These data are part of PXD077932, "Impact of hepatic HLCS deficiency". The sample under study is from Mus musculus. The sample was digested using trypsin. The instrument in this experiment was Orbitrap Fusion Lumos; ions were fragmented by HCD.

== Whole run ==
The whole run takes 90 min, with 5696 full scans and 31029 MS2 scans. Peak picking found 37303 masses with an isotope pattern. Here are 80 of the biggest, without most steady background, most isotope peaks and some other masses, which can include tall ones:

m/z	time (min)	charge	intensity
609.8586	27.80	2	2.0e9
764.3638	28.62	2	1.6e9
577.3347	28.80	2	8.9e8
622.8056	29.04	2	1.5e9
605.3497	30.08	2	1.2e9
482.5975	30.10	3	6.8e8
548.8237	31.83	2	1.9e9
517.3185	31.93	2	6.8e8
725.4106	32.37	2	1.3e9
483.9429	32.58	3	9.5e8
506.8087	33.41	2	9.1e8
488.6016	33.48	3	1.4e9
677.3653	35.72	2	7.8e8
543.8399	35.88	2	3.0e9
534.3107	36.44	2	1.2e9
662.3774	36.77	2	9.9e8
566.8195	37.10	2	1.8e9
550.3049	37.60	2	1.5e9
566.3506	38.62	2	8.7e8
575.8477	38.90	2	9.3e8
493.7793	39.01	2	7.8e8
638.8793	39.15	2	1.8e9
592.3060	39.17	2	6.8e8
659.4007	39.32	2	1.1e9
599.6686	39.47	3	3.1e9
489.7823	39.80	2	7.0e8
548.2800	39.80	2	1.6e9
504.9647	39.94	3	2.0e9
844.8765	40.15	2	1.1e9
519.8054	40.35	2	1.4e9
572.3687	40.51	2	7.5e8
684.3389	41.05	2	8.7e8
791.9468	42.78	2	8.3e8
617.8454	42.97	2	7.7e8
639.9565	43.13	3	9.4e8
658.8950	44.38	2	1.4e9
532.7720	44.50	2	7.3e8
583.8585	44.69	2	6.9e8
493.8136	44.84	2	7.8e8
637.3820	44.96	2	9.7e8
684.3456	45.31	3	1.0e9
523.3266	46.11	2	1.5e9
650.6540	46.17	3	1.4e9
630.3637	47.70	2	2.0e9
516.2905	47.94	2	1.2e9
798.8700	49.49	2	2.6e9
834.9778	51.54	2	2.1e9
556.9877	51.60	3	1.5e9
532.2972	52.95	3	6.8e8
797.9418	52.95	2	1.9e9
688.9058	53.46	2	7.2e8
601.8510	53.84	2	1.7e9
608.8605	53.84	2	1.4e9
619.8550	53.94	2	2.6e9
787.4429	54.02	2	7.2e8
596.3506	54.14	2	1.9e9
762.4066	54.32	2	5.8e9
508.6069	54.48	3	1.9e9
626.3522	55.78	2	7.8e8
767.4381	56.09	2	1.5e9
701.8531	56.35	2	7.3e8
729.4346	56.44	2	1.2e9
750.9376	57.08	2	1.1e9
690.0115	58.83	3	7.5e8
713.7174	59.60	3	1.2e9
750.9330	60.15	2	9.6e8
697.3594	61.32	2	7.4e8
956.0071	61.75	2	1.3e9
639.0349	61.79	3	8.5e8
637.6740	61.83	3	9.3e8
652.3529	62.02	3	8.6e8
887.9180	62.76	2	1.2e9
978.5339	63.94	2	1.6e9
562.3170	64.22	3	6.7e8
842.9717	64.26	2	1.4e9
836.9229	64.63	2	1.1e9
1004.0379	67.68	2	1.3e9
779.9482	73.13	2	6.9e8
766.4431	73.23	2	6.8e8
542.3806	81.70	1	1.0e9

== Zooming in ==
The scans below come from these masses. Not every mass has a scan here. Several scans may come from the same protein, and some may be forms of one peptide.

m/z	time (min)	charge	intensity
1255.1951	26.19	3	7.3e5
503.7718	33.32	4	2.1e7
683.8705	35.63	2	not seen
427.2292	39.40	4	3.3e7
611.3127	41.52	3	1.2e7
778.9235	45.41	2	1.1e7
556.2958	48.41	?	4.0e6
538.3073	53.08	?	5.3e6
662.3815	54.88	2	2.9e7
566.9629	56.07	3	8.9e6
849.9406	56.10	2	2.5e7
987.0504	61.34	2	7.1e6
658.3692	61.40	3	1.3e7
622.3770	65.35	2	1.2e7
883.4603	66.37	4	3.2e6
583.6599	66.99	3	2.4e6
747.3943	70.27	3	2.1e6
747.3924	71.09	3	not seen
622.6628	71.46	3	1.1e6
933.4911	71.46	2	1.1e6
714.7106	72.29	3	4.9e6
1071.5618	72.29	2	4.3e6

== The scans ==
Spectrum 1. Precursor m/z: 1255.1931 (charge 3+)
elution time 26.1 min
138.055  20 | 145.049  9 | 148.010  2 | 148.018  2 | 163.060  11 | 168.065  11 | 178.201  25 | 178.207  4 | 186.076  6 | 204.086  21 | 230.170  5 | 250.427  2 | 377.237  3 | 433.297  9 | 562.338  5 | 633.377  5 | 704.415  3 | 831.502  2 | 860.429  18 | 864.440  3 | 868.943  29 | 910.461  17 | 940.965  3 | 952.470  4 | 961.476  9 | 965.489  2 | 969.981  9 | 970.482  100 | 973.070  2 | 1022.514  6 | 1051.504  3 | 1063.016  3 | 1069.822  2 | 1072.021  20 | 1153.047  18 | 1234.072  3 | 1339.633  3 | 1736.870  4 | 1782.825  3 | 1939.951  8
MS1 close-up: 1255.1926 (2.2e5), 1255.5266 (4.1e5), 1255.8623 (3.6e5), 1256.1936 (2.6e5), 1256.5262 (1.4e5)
ID: [TMT6plex]-FSHN[Glycan:HexNAc2Hex10]GTC[Carbamidomethyl]AAEGK[TMT6plex] (90%)
Source protein: Complement factor I (Cfi, Q61129)
Peak identities: y2 (433.30); y3 (562.34); y4 (633.38); y5 (704.42); y6 (864.44); y7 (965.49); y8 (1022.51); b1 (377.24); HexNAc fragment (138.06); HexNAc-2H2O (168.07); HexNAc-H2O (186.08); HexNAc (204.09); Y0++ (868.94); Y1++ (970.48); Y2++ (1072.02); Y3++ (1153.05); Y4++ (1234.07); Y0 (1736.87); Y1 (1939.95); tag ion (230.17)

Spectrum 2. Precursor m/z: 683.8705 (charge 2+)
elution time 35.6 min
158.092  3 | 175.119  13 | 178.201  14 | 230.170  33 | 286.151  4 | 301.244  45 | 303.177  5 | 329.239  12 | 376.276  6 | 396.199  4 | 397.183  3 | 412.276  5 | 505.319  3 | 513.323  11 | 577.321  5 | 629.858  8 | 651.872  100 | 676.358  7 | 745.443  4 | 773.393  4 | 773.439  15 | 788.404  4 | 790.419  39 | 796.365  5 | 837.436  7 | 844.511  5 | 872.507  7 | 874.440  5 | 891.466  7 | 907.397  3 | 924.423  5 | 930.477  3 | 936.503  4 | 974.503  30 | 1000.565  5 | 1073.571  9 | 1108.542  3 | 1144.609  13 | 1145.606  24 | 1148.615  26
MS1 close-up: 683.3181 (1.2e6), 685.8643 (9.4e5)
ID: [TMT6plex]-VM[Oxidation]TPYVQQR (99%)
Source protein: Membrane progesterone receptor epsilon (Paqr9, Q6TCG2)
Peak identities: y1 (175.12); y2 (303.18); y6 (790.42); y7 (891.47); b1 (329.24); b3 (577.32); b5 (837.44); b6 (936.50); y1-NH3 (158.09); y2-NH3 (286.15); y6-NH3 (773.39); y7-NH3 (874.44); y8-CH4SO (974.50); b2-CH4SO (412.28); b3-CH4SO (513.32); b5-CH4SO (773.44); b6-CH4SO (872.51); b7-CH4SO (1000.57); a1 (301.24); precursor-CH4SO++ (651.87); tag ion (230.17)

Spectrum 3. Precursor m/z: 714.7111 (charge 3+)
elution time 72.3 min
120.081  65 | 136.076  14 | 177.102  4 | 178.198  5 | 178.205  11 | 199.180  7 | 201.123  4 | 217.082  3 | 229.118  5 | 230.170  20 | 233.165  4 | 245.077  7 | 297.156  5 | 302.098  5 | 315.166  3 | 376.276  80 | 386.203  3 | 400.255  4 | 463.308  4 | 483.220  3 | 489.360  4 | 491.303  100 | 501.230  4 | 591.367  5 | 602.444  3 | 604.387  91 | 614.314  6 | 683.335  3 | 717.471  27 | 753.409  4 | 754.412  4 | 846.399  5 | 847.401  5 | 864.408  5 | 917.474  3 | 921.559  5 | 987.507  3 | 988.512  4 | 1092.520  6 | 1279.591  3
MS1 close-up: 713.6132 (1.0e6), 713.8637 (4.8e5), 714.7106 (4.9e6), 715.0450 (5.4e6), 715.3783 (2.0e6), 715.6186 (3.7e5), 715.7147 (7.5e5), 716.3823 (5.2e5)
ID: LGGSLADSYLDEGFLLDK[TMT6plex] (99%)
Source protein: T-complex protein 1 subunit beta (Cct2, P80314)
Peak identities: y1 (376.28); y2 (491.30); y3 (604.39); y4 (717.47); y6 (921.56); b4 (315.17); b7 (614.31); b9 (864.41); b11 (1092.52); b4-H2O (297.16); b8-H2O (683.34); b9-H2O (846.40); int. SL (201.12); int. DE-CO (217.08); int. LD (229.12); int. DE (245.08); int. DEG (302.10); F immonium (120.08); Y immonium (136.08); tag ion (230.17); b9-H2O 13C (847.40)

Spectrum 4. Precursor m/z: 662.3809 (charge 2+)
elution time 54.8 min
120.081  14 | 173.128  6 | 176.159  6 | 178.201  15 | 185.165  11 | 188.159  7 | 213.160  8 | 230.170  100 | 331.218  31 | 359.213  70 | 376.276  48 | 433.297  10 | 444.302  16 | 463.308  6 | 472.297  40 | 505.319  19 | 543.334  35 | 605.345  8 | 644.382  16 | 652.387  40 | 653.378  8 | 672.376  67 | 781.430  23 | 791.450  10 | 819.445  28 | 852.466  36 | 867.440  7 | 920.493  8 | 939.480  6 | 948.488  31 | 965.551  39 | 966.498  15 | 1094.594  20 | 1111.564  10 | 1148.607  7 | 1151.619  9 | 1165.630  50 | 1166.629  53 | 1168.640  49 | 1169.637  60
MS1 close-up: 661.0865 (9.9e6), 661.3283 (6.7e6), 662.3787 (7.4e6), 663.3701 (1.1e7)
ID: [TMT6plex]-ELAEFEK[TMT6plex] (99%)
Source protein: Thialysine N-epsilon-acetyltransferase (Sat2, Q6P8J2)
Peak identities: y1 (376.28); y2 (505.32); y3 (652.39); y4 (781.43); y5 (852.47); y6 (965.55); b1 (359.21); b2 (472.30); b3 (543.33); b4 (672.38); b5 (819.45); b6 (948.49); a1 (331.22); a2 (444.30); a4 (644.38); a5 (791.45); a6 (920.49); precursor-H2O++ (653.38); F immonium (120.08); tag ion (230.17)

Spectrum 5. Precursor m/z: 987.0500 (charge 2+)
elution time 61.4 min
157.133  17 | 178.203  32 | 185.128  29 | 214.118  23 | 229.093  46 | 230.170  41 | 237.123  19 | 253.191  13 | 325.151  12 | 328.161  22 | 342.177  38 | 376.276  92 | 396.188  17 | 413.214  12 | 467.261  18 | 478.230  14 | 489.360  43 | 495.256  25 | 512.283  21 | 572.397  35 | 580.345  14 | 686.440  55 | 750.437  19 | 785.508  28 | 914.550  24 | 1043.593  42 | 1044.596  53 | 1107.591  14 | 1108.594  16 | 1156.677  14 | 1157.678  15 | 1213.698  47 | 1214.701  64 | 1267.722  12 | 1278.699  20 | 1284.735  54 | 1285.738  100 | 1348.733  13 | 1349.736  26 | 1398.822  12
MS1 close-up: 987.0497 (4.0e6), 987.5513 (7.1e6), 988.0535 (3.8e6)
ID: LAVNNIAGIEEVNM[Oxidation]IK[TMT6plex] (90%)
Source protein: Transcription factor BTF3 homolog 4 (Btf3l4, Q9CQH7)
Peak identities: y1 (376.28); y2 (489.36); y4 (750.44); y7 (1107.59); y10 (1348.73); b2 (185.13); b5 (512.28); y3-CH4SO (572.40); y4-CH4SO (686.44); y5-CH4SO (785.51); y6-CH4SO (914.55); y7-CH4SO (1043.59); y8-CH4SO (1156.68); y9-CH4SO (1213.70); y10-CH4SO (1284.74); b5-NH3 (495.26); a2 (157.13); int. VNN (328.16); int. NNI (342.18); int. NNIA (413.21); tag ion (230.17); y7-CH4SO 13C (1044.60); y7 13C (1108.59); y8-CH4SO 13C (1157.68); y9-CH4SO 13C (1214.70)

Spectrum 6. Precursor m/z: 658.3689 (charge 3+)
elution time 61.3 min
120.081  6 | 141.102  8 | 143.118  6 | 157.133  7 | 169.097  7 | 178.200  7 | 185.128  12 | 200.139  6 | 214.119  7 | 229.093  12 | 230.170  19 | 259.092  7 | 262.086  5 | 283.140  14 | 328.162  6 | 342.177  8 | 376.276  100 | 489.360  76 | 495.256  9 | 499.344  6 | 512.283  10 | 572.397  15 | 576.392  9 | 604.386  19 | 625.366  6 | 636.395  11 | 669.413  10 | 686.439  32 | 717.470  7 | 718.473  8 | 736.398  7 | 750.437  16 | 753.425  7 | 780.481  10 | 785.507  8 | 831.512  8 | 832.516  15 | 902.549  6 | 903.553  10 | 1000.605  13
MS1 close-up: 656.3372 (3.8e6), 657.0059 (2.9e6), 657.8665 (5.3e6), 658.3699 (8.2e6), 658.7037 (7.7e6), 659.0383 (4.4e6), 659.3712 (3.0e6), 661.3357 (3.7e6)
The same neutral mass as scan 5, at another charge and at about the same time. Recurring here: scan 5's b2, b5, y1, y2 and y4.
ID: LAVNNIAGIEEVNM[Oxidation]IK[TMT6plex] (99%)
Source protein: Transcription factor BTF3 homolog 4 (Btf3l4, Q9CQH7)
Peak identities: y1 (376.28); y2 (489.36); y3 (636.40); y4 (750.44); b2 (185.13); b5 (512.28); b6 (625.37); b8 (753.43); y3-CH4SO (572.40); y4-CH4SO (686.44); y5-CH4SO (785.51); b5-NH3 (495.26); b8-NH3 (736.40); a2 (157.13); int. VN (214.12); int. NN (229.09); int. EE (259.09); int. NM[Oxidation] (262.09); int. VNN (328.16); int. NNI (342.18); tag ion (230.17)

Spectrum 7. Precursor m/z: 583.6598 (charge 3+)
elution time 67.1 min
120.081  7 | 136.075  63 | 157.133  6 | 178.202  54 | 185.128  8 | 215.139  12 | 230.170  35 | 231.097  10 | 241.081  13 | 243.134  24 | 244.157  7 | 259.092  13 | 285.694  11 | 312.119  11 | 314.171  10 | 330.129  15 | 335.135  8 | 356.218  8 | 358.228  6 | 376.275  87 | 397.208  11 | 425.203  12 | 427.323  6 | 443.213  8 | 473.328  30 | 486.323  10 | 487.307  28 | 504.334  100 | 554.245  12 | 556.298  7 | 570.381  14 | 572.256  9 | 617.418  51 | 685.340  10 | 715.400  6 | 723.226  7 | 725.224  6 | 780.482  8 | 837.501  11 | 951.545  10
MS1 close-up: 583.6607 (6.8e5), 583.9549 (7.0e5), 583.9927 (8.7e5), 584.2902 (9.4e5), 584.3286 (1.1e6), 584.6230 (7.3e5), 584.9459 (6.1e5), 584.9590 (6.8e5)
ID: EEALELINGYIQK[TMT6plex] (99%)
Source protein: Peptidyl-prolyl cis-trans isomerase NIMA-interacting 1 (Pin1, Q9QUR7)
Peak identities: y1 (376.28); y2 (504.33); y3 (617.42); y4 (780.48); y5 (837.50); y6 (951.55); b2 (259.09); b3 (330.13); b4 (443.21); b5 (572.26); b6 (685.34); y2-H2O (486.32); y2-NH3 (487.31); y2-NH3++ (244.16); b2-H2O (241.08); b3-H2O (312.12); b4-H2O (425.20); b5-H2O (554.25); a2 (231.10); int. AL-CO (157.13); int. AL (185.13); int. LE-CO (215.14); int. LE (243.13); int. EAL (314.17); int. NGY (335.14); int. LEL (356.22); Y immonium (136.08); tag ion (230.17)

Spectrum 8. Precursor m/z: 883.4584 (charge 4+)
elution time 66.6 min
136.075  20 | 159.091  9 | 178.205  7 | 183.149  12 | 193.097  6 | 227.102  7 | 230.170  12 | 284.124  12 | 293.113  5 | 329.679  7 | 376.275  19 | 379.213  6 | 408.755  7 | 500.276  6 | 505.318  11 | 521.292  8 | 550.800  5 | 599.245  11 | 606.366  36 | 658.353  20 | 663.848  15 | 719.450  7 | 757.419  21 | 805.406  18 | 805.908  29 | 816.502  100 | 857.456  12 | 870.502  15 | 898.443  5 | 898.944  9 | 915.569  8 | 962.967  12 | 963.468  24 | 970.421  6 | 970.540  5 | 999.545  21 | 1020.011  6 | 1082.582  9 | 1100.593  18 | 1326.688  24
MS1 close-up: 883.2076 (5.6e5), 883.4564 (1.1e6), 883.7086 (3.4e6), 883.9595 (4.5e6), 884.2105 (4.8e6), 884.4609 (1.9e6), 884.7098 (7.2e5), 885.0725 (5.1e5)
ID: [TMT6plex]-YQHVIETPEPGEWELSGYEAAVPITEK[TMT6plex] (99%)
Source protein: Glucokinase regulatory protein (Gckr, Q91X44)
Peak identities: y1 (376.28); y2 (505.32); y3 (606.37); y4 (719.45); y5 (816.50); y5++ (408.76); y6 (915.57); b2 (521.29); b3 (658.35); b3++ (329.68); b4 (757.42); b4++ (379.21); b5 (870.50); b6 (999.55); b6++ (500.28); b7 (1100.59); b7++ (550.80); b9 (1326.69); b9++ (663.85); b12++ (805.41); b13++ (898.44); b14++ (962.97); b7-H2O (1082.58); int. PE (227.10); int. EPG (284.12); int. YE (293.11); int. PGEWE (599.25); Y immonium (136.08); W immonium (159.09); tag ion (230.17); b12++ 13C (805.91); b13++ 13C (898.94); b14++ 13C (963.47)

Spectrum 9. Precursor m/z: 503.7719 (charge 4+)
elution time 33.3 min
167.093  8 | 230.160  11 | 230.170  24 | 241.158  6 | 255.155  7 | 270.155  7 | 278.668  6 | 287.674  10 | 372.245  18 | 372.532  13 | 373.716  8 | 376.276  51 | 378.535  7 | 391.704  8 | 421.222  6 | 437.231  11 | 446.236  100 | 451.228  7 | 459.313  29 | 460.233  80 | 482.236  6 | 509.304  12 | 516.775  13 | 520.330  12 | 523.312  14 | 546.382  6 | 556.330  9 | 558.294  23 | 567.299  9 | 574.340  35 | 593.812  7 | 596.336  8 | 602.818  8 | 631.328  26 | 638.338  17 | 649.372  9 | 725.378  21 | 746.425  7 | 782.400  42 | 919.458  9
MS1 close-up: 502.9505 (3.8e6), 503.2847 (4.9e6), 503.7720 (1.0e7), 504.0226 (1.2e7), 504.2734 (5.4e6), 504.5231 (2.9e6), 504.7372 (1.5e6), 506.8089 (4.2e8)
ID: [TMT6plex]-AAHSEGHITAGLDM[Oxidation]K[TMT6plex] (99%)
Source protein: T-complex protein 1 subunit beta (Cct2, P80314)
Peak identities: y1 (376.28); y2 (523.31); y3 (638.34); b2 (372.25); b3 (509.30); b3++ (255.16); b4 (596.34); b5 (725.38); b6 (782.40); b6++ (391.70); b7 (919.46); b7++ (460.23); b8++ (516.78); b9++ (567.30); b9+++ (378.54); b10++ (602.82); b11++ (631.33); b11+++ (421.22); y2-CH4SO (459.31); y3-CH4SO (574.34); b7-H2O++ (451.23); b9-H2O++ (558.29); b10-H2O++ (593.81); tag ion (230.17)

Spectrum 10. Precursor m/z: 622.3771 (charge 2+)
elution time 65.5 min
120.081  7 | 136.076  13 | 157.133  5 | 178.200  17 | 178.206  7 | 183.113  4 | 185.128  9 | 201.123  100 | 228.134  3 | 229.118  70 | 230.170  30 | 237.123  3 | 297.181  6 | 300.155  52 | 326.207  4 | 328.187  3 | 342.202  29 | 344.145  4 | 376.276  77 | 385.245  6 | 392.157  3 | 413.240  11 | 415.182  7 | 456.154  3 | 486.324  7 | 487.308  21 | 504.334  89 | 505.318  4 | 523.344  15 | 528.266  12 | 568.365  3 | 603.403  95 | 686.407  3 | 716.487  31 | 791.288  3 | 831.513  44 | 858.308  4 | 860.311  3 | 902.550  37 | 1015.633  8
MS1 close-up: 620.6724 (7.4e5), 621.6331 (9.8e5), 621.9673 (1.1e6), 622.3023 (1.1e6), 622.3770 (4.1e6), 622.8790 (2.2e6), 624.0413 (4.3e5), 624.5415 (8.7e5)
ID: DILADIVQK[TMT6plex] (99%)
Source protein: Aldehyde oxidase 1 (Aox1, O54754)
Peak identities: y1 (376.28); y2 (504.33); y3 (603.40); y4 (716.49); y5 (831.51); y6 (902.55); y7 (1015.63); b2 (229.12); b3 (342.20); b4 (413.24); b5 (528.27); y2-H2O (486.32); y2-NH3 (487.31); a2 (201.12); a4 (385.25); int. LA-CO (157.13); int. LA (185.13); int. VQ (228.13); int. LAD (300.16); int. DIV (328.19); tag ion (230.17)

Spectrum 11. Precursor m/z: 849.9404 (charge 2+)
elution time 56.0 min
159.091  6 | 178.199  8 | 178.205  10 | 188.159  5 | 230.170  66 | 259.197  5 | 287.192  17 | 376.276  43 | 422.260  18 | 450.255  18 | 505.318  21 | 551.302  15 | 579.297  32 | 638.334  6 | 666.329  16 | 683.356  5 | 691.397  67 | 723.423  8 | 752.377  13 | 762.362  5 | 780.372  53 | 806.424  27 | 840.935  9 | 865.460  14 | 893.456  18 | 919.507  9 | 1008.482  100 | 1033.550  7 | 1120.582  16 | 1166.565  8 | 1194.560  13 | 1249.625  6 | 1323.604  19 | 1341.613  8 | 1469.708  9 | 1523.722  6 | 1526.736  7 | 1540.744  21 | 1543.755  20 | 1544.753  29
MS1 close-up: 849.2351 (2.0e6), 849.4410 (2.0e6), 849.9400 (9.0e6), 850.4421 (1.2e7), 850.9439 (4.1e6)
ID: [TMT6plex]-GYESNIDWEK[TMT6plex] (99%)
Source protein: Aldehyde oxidase 1 (Aox1, O54754)
Peak identities: y1 (376.28); y2 (505.32); y3 (691.40); y4 (806.42); y5 (919.51); y6 (1033.55); y7 (1120.58); y8 (1249.63); b1 (287.19); b2 (450.26); b3 (579.30); b4 (666.33); b5 (780.37); b6 (893.46); b7 (1008.48); b8 (1194.56); b9 (1323.60); b5-H2O (762.36); a1 (259.20); a2 (422.26); a3 (551.30); a4 (638.33); a5 (752.38); a6 (865.46); a8 (1166.57); precursor-H2O++ (840.94); W immonium (159.09); tag ion (230.17)

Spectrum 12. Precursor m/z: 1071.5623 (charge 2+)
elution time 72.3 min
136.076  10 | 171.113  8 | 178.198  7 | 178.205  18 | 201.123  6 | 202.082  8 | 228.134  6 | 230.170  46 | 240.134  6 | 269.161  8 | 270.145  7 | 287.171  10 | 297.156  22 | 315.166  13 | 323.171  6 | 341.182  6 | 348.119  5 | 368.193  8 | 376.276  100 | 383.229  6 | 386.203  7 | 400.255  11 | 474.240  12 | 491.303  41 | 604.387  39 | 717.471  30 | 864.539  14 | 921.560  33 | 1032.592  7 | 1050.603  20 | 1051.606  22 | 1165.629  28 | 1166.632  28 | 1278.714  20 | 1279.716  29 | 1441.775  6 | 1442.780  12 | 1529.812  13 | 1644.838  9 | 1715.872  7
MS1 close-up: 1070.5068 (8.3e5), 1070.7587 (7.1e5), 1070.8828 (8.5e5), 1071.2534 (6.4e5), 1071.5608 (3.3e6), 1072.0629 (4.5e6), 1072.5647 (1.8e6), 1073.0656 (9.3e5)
The same neutral mass as scan 3, at another charge and at about the same time. Shared peaks include that scan's b4, y1, y2, y3, y4 and y6.
ID: LGGSLADSYLDEGFLLDK[TMT6plex] (90%); alternatively LGGSALDSYLDEGFLLDK[TMT6plex] (5%)
Two adjacent residues could be the other way round.
Source protein: T-complex protein 1 subunit beta (Cct2, P80314)
Peak identities under the best match: y1 (376.28); y2 (491.30); y3 (604.39); y4 (717.47); y5 (864.54); y6 (921.56); y7 (1050.60); y8 (1165.63); y9 (1278.71); y10 (1441.78); b2 (171.11); b3 (228.13); b4 (315.17); y7-H2O (1032.59); b4-H2O (297.16); a4 (287.17); int. SL (201.12); int. GGS (202.08); Y immonium (136.08); tag ion (230.17); y7 13C (1051.61); y8 13C (1166.63); y9 13C (1279.72)

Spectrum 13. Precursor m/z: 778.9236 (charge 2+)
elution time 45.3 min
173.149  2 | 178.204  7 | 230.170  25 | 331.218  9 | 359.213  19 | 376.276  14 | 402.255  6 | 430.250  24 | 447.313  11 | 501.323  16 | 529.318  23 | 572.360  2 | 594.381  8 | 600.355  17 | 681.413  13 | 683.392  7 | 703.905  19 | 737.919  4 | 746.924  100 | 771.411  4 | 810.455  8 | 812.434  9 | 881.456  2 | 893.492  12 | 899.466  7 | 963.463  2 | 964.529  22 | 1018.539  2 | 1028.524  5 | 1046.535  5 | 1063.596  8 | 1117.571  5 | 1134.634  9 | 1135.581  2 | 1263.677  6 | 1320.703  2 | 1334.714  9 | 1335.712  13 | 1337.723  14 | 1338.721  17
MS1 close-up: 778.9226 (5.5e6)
ID: [TMT6plex]-EAVAM[Oxidation]ESFAK[TMT6plex] (99%)
Source protein: T-complex protein 1 subunit beta (Cct2, P80314)
Peak identities: y1 (376.28); y2 (447.31); y3 (594.38); y4 (681.41); y5 (810.46); y7 (1028.52); b1 (359.21); b2 (430.25); b3 (529.32); b4 (600.36); b7 (963.46); y6-CH4SO (893.49); y7-CH4SO (964.53); y8-CH4SO (1063.60); y9-CH4SO (1134.63); b5-CH4SO (683.39); b6-CH4SO (812.43); b7-CH4SO (899.47); b8-CH4SO (1046.54); b9-CH4SO (1117.57); a1 (331.22); a2 (402.26); a3 (501.32); a4 (572.36); precursor-CH4SO++ (746.92); tag ion (230.17)

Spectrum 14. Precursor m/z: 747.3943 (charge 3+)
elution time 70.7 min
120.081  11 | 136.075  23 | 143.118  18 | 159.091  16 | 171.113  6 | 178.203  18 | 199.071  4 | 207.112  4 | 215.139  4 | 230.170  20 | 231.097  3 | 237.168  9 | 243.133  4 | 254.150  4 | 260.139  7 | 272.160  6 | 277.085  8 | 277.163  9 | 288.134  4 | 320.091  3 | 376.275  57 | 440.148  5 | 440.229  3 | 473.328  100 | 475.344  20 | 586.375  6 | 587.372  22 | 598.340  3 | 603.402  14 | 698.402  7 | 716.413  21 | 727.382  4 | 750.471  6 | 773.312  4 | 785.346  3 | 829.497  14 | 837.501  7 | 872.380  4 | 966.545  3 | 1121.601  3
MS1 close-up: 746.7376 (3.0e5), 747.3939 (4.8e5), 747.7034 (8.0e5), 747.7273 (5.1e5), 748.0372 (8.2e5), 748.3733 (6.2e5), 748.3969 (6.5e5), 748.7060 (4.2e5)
ID: EGTIGDM[Oxidation]AVLGITESFQVK[TMT6plex] (90%)
Source protein: T-complex protein 1 subunit beta (Cct2, P80314)
Peak identities: y1 (376.28); y2 (475.34); y3 (603.40); y4 (750.47); y5 (837.50); y6 (966.55); y3-NH3 (586.38); b8-H2O (773.31); b9-H2O (872.38); int. GTI-H2O (254.15); int. GTI (272.16); int. GDM[Oxidation] (320.09); F immonium (120.08); tag ion (230.17)

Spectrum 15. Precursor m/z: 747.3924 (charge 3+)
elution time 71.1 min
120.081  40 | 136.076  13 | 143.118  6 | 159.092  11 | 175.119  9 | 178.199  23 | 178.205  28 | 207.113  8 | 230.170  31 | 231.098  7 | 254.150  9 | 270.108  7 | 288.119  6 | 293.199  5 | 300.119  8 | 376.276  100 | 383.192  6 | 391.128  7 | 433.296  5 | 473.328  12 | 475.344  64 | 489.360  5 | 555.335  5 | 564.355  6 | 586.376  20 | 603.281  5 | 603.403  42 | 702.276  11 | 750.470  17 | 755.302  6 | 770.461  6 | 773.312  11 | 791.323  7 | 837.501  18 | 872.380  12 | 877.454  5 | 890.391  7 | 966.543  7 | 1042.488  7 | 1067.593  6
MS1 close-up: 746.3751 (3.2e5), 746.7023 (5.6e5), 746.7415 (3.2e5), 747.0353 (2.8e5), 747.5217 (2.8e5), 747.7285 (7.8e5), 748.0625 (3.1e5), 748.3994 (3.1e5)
Same precursor as scan 14 and at about the same time. Shared peaks include scan 14's y1, y2, y3, y4, y5 and y6.
ID: EGTIGDM[Oxidation]AVLGITESFQVK[TMT6plex] (99%)
Source protein: T-complex protein 1 subunit beta (Cct2, P80314)
Peak identities: y1 (376.28); y2 (475.34); y3 (603.40); y4 (750.47); y5 (837.50); y6 (966.54); y7 (1067.59); b3 (288.12); b8 (791.32); b9 (890.39); y3-NH3 (586.38); b3-H2O (270.11); b4-H2O (383.19); b7-H2O (702.28); b8-H2O (773.31); b9-H2O (872.38); b11-H2O (1042.49); int. TE (231.10); int. GDM[Oxidation]A (391.13); F immonium (120.08); tag ion (230.17)

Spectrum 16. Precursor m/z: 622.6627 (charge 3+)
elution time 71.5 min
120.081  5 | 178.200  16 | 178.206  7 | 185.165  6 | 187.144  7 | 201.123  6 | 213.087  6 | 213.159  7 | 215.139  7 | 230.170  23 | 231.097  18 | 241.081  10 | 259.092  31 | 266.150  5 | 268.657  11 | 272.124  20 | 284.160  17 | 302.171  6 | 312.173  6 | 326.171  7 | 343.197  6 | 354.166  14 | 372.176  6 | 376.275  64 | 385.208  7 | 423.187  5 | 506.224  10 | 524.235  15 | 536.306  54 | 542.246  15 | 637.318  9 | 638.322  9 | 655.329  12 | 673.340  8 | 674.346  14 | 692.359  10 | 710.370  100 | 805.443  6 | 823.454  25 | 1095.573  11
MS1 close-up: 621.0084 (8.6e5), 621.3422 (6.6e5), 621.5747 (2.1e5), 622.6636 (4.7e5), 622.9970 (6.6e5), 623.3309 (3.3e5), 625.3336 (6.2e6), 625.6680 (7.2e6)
ID: EEISTLVGDVLSSC[Carbamidomethyl]K[TMT6plex] (99%)
Source protein: tRNA (guanine(6)-N(2))-methyltransferase THUMP3 (Thumpd3, P97770)
Peak identities: y1 (376.28); y2 (536.31); y2++ (268.66); y3++ (312.17); y4 (710.37); y5 (823.45); b2 (259.09); b3 (372.18); b6 (673.34); y4-H2O (692.36); y5-H2O (805.44); b2-H2O (241.08); b3-H2O (354.17); b5-H2O (542.25); b6-H2O (655.33); a2 (231.10); int. LV-CO (185.17); int. TL-CO (187.14); int. IS (201.12); int. LV (213.16); int. TL (215.14); int. VGD (272.12); int. IST-H2O (284.16); int. IST (302.17); int. LVGD (385.21); tag ion (230.17)

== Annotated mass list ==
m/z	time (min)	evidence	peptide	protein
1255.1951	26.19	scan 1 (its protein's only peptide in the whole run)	[TMT6plex]-FSHN[Glycan:HexNAc2Hex10]GTC[Carbamidomethyl]AAEGK[TMT6plex]	Cfi (rests on one peptide)
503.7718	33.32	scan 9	[TMT6plex]-AAHSEGHITAGLDM[Oxidation]K[TMT6plex]	Cct2
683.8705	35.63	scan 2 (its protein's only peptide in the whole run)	[TMT6plex]-VM[Oxidation]TPYVQQR	Paqr9 (rests on one peptide)
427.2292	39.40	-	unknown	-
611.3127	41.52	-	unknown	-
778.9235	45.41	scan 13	[TMT6plex]-EAVAM[Oxidation]ESFAK[TMT6plex]	Cct2
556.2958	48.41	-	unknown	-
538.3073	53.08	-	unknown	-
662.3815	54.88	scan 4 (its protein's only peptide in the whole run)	[TMT6plex]-ELAEFEK[TMT6plex]	Sat2 (rests on one peptide)
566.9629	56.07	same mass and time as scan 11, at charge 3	[TMT6plex]-GYESNIDWEK[TMT6plex]	Aox1
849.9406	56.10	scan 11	[TMT6plex]-GYESNIDWEK[TMT6plex]	Aox1
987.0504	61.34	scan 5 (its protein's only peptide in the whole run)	LAVNNIAGIEEVNM[Oxidation]IK[TMT6plex]	Btf3l4 (rests on one peptide)
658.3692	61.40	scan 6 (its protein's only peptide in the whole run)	LAVNNIAGIEEVNM[Oxidation]IK[TMT6plex]	Btf3l4 (rests on one peptide)
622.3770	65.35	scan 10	DILADIVQK[TMT6plex]	Aox1
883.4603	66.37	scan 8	[TMT6plex]-YQHVIETPEPGEWELSGYEAAVPITEK[TMT6plex]	Gckr
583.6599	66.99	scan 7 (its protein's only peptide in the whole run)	EEALELINGYIQK[TMT6plex]	Pin1 (rests on one peptide)
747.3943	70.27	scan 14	EGTIGDM[Oxidation]AVLGITESFQVK[TMT6plex]	Cct2
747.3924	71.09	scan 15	EGTIGDM[Oxidation]AVLGITESFQVK[TMT6plex]	Cct2
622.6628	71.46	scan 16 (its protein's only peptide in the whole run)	EEISTLVGDVLSSC[Carbamidomethyl]K[TMT6plex]	Thumpd3 (rests on one peptide)
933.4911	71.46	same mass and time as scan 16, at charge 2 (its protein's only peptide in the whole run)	EEISTLVGDVLSSC[Carbamidomethyl]K[TMT6plex]	Thumpd3 (rests on one peptide)
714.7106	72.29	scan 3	LGGSLADSYLDEGFLLDK[TMT6plex]	Cct2
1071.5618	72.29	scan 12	LGGSLADSYLDEGFLLDK[TMT6plex]	Cct2

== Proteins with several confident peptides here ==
- Scans 3, 9, 12, 13, 14 and 15: 4 peptides of T-complex protein 1 subunit beta (Cct2, P80314). These scans cover residues 205-222, 432-441 and 467-500 of its 535 residues.
- Scans 10 and 11: 2 peptides of Aldehyde oxidase 1 (Aox1, O54754). These scans cover residues 316-324 and 1139-1148 of its 1333 residues.